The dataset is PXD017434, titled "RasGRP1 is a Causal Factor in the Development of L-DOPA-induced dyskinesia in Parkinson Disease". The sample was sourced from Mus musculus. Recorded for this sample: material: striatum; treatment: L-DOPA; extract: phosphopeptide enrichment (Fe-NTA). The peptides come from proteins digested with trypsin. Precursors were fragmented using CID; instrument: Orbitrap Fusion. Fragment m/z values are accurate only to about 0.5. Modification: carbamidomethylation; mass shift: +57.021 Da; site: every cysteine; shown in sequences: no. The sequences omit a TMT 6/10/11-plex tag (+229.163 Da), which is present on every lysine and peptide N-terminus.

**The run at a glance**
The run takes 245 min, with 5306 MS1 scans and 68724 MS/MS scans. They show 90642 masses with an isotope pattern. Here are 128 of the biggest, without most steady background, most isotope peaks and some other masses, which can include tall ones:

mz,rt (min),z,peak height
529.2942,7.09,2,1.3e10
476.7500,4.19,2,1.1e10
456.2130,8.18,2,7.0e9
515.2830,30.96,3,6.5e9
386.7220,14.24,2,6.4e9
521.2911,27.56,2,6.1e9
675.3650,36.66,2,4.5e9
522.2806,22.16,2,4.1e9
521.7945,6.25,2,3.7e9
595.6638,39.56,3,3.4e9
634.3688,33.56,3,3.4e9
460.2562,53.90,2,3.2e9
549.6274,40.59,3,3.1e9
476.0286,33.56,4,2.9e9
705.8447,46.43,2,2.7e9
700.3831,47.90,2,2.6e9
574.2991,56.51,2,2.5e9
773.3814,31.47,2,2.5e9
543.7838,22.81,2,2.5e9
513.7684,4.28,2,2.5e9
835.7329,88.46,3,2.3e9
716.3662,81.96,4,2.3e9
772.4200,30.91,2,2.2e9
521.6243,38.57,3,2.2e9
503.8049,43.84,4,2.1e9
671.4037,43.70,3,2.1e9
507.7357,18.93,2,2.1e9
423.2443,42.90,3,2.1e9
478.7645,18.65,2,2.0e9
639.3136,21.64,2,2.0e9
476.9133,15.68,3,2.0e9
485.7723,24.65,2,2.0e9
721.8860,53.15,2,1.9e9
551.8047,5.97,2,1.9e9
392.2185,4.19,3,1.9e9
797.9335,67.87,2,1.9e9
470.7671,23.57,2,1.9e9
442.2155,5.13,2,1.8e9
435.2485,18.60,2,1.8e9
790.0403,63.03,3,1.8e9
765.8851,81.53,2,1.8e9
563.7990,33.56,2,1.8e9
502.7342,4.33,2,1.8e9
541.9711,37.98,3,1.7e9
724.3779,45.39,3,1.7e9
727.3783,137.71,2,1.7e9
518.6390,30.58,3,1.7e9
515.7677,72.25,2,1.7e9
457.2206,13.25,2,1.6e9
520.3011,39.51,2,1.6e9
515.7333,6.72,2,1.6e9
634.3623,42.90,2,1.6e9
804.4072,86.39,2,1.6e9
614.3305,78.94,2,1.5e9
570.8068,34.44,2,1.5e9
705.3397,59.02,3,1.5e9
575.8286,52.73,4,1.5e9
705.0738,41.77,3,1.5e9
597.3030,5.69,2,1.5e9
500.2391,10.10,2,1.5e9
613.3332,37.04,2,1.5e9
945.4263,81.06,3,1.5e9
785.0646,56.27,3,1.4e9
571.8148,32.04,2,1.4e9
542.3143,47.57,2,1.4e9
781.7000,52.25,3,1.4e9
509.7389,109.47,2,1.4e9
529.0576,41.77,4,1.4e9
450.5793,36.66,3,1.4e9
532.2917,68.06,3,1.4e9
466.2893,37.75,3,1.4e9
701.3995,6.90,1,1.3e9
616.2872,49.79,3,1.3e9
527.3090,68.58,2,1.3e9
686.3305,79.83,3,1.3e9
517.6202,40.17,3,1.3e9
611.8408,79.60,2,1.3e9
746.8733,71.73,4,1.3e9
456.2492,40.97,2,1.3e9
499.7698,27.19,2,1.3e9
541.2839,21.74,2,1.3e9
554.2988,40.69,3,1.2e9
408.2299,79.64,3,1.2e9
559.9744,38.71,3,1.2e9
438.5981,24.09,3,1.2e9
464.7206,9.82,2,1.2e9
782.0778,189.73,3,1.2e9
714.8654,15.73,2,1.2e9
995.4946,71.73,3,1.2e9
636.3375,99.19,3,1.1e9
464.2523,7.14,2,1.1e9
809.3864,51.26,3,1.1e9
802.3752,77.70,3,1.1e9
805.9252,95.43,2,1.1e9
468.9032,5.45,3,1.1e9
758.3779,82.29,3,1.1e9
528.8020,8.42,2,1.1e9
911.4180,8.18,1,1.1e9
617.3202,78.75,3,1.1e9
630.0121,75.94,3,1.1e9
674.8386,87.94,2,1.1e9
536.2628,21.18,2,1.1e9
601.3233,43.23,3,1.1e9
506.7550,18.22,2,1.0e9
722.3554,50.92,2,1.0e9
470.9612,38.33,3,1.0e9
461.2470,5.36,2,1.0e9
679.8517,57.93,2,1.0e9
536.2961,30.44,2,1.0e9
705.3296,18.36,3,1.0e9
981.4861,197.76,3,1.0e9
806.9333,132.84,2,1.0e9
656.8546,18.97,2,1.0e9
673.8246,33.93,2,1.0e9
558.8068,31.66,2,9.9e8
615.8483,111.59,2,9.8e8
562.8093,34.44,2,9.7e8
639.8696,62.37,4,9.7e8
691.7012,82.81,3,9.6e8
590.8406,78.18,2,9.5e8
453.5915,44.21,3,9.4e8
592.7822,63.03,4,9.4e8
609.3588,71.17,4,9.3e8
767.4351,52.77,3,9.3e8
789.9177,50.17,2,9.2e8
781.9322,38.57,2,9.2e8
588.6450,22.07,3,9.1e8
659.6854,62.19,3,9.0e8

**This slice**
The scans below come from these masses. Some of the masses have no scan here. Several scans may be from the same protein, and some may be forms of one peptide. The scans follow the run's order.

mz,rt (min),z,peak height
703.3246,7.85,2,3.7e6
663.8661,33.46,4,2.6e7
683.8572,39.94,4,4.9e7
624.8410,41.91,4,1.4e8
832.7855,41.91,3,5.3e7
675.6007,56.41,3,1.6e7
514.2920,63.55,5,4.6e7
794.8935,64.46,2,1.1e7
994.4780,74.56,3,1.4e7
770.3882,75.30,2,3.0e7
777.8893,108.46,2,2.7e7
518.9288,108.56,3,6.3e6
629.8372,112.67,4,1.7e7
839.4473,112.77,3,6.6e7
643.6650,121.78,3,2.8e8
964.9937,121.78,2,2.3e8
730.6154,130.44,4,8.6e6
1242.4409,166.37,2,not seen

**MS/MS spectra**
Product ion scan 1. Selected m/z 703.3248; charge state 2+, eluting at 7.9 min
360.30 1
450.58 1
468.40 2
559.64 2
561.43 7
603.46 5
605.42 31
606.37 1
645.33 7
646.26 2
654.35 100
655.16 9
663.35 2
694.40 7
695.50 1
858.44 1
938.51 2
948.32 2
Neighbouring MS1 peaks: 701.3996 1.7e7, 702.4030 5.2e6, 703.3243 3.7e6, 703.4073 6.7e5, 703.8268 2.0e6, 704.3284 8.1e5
Ion assignments:
360.30	y3
654.35	precursor-H3PO4++
Proposed sequence: HTPEAGGS[Phospho]GQR
Reliability: 50%
Competing matches: HT[Phospho]PEAGGSGQR - 40%

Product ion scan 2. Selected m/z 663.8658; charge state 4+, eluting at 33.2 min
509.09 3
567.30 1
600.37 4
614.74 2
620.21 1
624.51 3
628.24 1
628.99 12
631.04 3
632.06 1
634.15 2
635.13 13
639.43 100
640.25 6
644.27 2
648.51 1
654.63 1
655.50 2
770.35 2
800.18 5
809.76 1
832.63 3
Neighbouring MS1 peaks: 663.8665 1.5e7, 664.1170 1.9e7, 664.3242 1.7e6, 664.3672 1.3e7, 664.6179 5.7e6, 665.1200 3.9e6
Ion assignments:
628.99	b9++
639.43	precursor-H3PO4++++
Proposed sequence: SSPASKPGST[Phospho]PSRPSSAKR
Reliability: 10%
Competing matches: SS[Phospho]PASKPGSTPSRPSSAKR - 10%; SSPASKPGSTPSRPSS[Phospho]AKR - 10%; SSPASKPGSTPSRPS[Phospho]SAKR - 10%; none of these - 60%

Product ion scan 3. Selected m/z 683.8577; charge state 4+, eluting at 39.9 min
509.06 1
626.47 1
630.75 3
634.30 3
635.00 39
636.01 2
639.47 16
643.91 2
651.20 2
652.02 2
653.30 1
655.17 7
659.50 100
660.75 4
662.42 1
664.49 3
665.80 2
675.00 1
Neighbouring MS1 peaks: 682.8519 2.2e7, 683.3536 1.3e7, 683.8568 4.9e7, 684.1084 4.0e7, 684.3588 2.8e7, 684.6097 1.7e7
Ion assignments: no assignments
Proposed sequence: unidentified

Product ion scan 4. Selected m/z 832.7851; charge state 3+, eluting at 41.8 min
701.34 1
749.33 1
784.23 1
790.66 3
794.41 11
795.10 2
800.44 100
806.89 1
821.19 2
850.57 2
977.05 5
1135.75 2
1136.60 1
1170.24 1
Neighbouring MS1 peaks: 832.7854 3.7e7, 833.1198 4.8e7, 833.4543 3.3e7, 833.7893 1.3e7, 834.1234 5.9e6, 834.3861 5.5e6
Ion assignments:
800.44	precursor-H3PO4+++
Proposed sequence: SS[Phospho]PASKPGSTPSRPSSAK
Reliability: 10%
Competing matches: SSPASKPGSTPSRPS[Phospho]SAK - 10%; SSPASKPGST[Phospho]PSRPSSAK - 10%; SSPASKPGSTPSRPSS[Phospho]AK - 10%; none of these - 60%

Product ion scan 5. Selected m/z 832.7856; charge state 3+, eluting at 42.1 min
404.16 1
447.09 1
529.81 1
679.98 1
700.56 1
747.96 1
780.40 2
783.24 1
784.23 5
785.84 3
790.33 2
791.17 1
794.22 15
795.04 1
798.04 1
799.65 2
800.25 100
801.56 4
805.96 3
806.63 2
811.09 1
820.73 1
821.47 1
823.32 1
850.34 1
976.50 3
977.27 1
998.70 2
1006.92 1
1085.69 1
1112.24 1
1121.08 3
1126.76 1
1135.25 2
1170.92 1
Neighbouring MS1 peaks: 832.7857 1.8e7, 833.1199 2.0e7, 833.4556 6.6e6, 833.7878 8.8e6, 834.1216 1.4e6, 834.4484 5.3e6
Ion assignments:
976.50	b16-H3PO4++
800.25	precursor-H3PO4+++
Proposed sequence: SSPASKPGSTPSRPSS[Phospho]AK
Reliability: 40%
Competing matches: SSPASKPGSTPSRPS[Phospho]SAK - 25%; SSPASKPGST[Phospho]PSRPSSAK - 10%; SS[Phospho]PASKPGSTPSRPSSAK - 5%; none of these - 20%

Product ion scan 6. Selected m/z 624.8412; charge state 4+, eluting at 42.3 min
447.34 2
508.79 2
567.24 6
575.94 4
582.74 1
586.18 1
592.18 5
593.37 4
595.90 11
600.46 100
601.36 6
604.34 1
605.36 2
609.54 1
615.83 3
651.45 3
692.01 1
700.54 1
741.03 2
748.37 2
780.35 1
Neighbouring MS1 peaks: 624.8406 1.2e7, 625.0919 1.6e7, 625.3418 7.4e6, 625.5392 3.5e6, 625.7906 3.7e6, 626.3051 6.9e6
Ion assignments:
447.34	y2
508.79	b6++
600.46	precursor-H3PO4++++
Proposed sequence: SSPASKPGSTPSRPSS[Phospho]AK
Reliability: 25%
Competing matches: SSPASKPGSTPSRPS[Phospho]SAK - 20%; SSPASKPGST[Phospho]PSRPSSAK - 20%; SSPASKPGSTPS[Phospho]RPSSAK - 10%; none of these - 25%

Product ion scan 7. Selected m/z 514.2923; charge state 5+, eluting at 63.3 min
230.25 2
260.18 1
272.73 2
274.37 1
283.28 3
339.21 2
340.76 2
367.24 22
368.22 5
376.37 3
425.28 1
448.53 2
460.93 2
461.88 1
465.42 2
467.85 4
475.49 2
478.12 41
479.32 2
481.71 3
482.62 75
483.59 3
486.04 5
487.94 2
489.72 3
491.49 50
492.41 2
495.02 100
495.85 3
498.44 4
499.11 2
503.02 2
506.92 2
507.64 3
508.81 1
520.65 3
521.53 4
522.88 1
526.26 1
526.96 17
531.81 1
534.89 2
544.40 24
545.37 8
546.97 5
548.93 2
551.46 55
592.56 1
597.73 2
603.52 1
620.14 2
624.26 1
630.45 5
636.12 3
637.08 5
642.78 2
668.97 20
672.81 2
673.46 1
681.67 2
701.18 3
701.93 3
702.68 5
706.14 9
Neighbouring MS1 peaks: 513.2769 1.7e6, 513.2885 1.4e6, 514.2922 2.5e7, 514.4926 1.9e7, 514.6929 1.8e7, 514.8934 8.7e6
Ion assignments: no assignments
Proposed sequence: no peptide assigned

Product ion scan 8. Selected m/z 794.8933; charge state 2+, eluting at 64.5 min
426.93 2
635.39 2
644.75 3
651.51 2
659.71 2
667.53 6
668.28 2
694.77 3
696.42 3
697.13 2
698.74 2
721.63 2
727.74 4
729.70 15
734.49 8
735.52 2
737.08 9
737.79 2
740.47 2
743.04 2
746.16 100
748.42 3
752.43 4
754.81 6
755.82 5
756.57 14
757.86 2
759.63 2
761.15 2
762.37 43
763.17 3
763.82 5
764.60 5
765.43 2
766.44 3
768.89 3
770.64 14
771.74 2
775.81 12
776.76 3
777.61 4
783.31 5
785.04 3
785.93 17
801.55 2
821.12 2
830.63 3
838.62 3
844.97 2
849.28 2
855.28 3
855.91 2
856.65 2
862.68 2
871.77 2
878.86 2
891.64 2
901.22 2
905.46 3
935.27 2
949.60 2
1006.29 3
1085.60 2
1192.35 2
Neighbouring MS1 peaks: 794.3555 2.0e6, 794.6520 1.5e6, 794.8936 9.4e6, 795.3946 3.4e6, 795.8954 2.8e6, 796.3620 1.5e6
Ion assignments:
734.49	y4
740.47	b4
855.28	b5
746.16	precursor-H3PO4++
785.93	precursor-H2O++
735.52	y4 isotope
Proposed sequence: S[Phospho]QNTDMVQK
Reliability: 65%
Competing matches: SQNT[Phospho]DMVQK - 25%

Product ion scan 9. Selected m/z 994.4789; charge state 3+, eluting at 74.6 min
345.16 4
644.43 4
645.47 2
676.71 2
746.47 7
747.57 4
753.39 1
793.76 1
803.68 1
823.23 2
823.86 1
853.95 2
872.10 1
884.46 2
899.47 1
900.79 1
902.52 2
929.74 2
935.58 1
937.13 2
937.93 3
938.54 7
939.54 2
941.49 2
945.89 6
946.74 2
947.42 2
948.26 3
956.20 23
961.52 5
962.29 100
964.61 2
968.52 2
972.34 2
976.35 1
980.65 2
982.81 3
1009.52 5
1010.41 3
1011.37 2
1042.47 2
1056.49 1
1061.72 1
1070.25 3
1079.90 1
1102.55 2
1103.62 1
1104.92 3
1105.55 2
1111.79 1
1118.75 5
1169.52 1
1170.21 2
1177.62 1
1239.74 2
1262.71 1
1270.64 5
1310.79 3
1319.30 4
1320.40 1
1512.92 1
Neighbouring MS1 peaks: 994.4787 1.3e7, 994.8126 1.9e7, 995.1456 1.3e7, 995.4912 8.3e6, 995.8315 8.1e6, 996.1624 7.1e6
Ion assignments:
345.16	y3
644.43	y6
937.93	y17++
1118.75	y20++
746.47	b6
1319.30	b23++
1009.52	b9-H3PO4
823.23	b15-H3PO4++
962.29	precursor-H3PO4+++
645.47	y6 isotope
747.57	b6 isotope
1010.41	b9-H3PO4 isotope
Proposed sequence: SVTSAAPPS[Phospho]PATTHQHSLEEPSN[Deamidated]GIR
Reliability: 70%
Competing matches: none of these - 30%

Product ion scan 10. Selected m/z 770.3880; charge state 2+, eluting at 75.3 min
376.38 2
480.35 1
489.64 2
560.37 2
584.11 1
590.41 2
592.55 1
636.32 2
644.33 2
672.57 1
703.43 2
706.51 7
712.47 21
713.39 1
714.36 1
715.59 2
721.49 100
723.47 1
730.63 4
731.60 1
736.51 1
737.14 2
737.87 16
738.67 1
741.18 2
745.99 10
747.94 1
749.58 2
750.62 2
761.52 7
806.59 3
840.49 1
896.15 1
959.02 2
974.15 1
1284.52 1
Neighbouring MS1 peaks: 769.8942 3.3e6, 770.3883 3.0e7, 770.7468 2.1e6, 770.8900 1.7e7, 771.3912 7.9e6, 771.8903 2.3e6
Ion assignments:
376.38	y1
590.41	y3
806.59	y5
636.32	b4-H3PO4
723.47	b5-H3PO4
706.51	a4
721.49	precursor-H3PO4++
761.52	precursor-H2O++
Proposed sequence: SYSS[Phospho]SETLK
Reliability: 50%
Competing matches: SYS[Phospho]SSETLK - 30%; S[Phospho]YSSSETLK - 15%

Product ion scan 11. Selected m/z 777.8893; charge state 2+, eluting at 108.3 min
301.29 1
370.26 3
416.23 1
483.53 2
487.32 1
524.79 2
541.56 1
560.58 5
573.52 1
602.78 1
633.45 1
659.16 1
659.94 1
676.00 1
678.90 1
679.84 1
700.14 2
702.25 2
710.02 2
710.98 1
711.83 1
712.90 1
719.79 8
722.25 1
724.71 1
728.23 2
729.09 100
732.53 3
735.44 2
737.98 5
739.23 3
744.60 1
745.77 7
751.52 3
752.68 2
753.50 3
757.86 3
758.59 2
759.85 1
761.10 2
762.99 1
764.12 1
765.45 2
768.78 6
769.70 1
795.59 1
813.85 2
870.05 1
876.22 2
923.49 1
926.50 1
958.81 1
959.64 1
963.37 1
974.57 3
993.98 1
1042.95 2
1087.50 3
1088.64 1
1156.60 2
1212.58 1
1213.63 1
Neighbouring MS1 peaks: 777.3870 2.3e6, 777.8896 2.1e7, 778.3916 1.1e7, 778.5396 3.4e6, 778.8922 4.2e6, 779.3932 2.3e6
Ion assignments:
732.53	y8
974.57	y10
1087.50	y11
370.26	b2-H3PO4
729.09	precursor-H3PO4++
1088.64	y11 isotope
Proposed sequence: AS[Phospho]LLESSAAGSPR
Reliability: 98%

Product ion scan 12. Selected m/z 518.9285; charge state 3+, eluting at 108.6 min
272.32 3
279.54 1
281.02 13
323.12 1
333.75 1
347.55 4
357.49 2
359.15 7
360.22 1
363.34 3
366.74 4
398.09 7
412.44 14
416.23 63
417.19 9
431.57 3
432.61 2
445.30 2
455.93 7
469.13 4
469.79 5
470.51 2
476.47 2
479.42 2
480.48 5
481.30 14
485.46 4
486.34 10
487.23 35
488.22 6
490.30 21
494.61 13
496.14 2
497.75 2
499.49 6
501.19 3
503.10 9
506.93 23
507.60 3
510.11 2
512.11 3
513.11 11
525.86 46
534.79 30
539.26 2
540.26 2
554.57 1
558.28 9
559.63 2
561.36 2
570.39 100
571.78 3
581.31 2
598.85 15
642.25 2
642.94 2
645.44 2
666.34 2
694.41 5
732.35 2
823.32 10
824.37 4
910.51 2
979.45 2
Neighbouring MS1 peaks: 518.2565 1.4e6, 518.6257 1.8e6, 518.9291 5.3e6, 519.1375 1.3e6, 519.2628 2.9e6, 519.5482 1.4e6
Ion assignments:
359.15	y3
416.23	y4
487.23	y5
558.28	y6
732.35	y8
366.74	y8++
581.31	b3
694.41	b4
823.32	b5
412.44	b5++
534.79	b8++
570.39	b9++
598.85	b10++
398.09	y4-H2O
469.13	y5-H2O
540.26	y6-H2O
979.45	b7-H2O
490.30	b7-H2O++
525.86	b8-H2O++
513.11	precursor-H2O+++
360.22	y3 isotope
417.19	y4 isotope
488.22	y5 isotope
824.37	b5 isotope
Proposed sequence: AS[Phospho]LLESSAAGSPR
Reliability: 99%

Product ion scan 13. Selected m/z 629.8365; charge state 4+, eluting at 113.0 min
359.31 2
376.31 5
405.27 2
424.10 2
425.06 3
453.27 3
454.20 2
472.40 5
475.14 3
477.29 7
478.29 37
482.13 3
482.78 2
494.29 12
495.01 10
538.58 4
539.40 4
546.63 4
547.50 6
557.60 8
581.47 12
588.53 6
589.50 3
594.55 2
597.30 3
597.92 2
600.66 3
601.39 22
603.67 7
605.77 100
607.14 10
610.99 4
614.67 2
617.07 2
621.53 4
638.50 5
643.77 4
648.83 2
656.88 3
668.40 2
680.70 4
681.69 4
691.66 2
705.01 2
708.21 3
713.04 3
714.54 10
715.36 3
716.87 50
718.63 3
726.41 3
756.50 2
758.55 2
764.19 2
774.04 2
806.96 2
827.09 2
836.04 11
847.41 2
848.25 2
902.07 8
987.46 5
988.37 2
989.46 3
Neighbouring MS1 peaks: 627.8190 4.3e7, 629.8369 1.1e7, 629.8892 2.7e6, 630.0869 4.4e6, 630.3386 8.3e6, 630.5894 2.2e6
Ion assignments:
477.29	y2
716.87	y8++
478.29	y8+++
557.60	y10+++
601.39	y11+++
847.41	b6
494.29	b8-H3PO4++
605.77	precursor-H3PO4++++
Proposed sequence: SSAIQMGT[Phospho]PELEKETK
Reliability: 98%

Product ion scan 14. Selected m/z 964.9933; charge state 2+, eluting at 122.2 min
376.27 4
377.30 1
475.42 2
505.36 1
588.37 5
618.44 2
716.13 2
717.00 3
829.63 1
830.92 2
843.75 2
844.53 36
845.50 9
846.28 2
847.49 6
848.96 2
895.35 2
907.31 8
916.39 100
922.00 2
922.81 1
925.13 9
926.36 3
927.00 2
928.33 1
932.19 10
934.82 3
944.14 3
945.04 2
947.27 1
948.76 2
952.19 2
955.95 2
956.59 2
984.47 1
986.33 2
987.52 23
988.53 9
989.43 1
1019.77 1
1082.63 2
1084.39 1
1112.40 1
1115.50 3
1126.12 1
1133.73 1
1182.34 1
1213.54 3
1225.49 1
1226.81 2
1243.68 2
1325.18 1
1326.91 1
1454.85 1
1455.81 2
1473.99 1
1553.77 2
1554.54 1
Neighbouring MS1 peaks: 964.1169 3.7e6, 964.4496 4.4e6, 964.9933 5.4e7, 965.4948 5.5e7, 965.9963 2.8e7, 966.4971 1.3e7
Ion assignments:
505.36	y2
618.44	y3
844.53	y5
588.37	b4
847.49	b6
1553.77	b12
1115.50	y8-H3PO4
1243.68	y9-H3PO4
987.52	b8-H3PO4
1455.81	b12-H3PO4
916.39	precursor-H3PO4++
955.95	precursor-H2O++
845.50	y5 isotope
988.53	b8-H3PO4 isotope
Proposed sequence: SSAIQMGT[Phospho]PELEK
Reliability: 99%

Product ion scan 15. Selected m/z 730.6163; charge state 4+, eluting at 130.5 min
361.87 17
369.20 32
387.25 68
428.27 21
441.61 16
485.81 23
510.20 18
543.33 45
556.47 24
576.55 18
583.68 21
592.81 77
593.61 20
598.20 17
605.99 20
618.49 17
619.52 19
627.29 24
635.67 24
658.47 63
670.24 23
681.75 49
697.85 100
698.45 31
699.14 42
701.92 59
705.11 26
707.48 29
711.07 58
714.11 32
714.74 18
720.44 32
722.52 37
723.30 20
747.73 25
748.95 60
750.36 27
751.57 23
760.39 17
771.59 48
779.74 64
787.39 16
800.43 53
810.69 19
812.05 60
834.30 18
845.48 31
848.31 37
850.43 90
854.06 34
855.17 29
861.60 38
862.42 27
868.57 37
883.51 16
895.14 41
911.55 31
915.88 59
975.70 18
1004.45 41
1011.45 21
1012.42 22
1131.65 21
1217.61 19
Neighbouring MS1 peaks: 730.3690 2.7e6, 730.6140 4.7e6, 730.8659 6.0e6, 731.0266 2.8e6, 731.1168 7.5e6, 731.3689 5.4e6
Ion assignments:
387.25	y3
543.33	y5
800.43	y7
485.81	y9++
747.73	y14++
868.57	y16++
1131.65	y21++
658.47	b4
748.95	b12++
911.55	b15++
975.70	b16++
1004.45	b17++
1217.61	b21++
369.20	y3-H2O
1011.45	b18-H3PO4++
812.05	y15++ or b14-H3PO4++
Proposed sequence: AQTQPDDQAIQAGS[Phospho]TQGLQEGVLVR
Reliability: 60%
Competing matches: AQTQPDDQAIQAGST[Phospho]QGLQEGVLVR - 30%

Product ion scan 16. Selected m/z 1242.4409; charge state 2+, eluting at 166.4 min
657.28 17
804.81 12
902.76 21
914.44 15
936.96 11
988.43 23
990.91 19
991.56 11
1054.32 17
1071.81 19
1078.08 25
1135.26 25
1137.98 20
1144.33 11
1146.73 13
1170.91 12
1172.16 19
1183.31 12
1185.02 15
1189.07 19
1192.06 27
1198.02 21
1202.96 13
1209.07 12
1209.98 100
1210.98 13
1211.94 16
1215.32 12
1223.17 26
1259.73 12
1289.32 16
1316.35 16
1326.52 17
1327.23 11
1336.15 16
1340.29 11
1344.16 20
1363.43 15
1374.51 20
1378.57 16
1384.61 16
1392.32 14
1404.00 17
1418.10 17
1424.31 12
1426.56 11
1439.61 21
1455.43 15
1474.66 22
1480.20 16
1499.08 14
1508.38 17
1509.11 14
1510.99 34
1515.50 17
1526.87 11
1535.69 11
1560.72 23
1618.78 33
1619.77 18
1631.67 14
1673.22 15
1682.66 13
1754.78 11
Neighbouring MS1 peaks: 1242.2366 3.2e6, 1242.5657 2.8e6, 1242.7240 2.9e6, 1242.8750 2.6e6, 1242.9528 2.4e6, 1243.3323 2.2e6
Ion assignments: no assignments
Proposed sequence: not identified

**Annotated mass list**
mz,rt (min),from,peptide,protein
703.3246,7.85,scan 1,HTPEAGGS[Phospho]GQR (site uncertain),Akap5
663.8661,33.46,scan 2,SSPASKPGST[Phospho]PSRPSSAKR (only a guess),"Mapre2, if the peptide is right"
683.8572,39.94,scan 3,unlabelled,-
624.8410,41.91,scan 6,SSPASKPGSTPSRPSS[Phospho]AK (only a guess),"Mapre2, if the peptide is right"
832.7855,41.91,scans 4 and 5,SSPASKPGSTPSRPSS[Phospho]AK (only a guess),"Mapre2, if the peptide is right"
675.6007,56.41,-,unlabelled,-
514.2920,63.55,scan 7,unlabelled,-
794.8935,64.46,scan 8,S[Phospho]QNTDMVQK (site uncertain),Clint1
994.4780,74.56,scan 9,SVTSAAPPS[Phospho]PATTHQHSLEEPSN[Deamidated]GIR (uncertain),"Akap5, if the peptide is right"
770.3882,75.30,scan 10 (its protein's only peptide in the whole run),SYSS[Phospho]SETLK (site uncertain),Tenm2 (or a close relative) (rests on one peptide)
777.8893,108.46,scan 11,AS[Phospho]LLESSAAGSPR,Akap5
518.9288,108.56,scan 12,AS[Phospho]LLESSAAGSPR,Akap5
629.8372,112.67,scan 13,SSAIQMGT[Phospho]PELEKETK,Akap5
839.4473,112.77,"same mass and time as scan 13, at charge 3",SSAIQMGT[Phospho]PELEKETK,Akap5
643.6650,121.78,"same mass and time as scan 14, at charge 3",SSAIQMGT[Phospho]PELEK,Akap5
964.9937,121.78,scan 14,SSAIQMGT[Phospho]PELEK,Akap5
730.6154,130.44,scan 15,AQTQPDDQAIQAGS[Phospho]TQGLQEGVLVR (site uncertain),Akap5
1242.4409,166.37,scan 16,unlabelled,-

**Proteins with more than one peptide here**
- Scans 1, 11, 12, 13, 14 and 15: 5 peptides of A-kinase anchor protein 5 (Akap5, D3YVF0). These scans cover residues 61-71, 158-182, 213-228 and 241-253 of its 745 residues. Scan 9 may belong here too.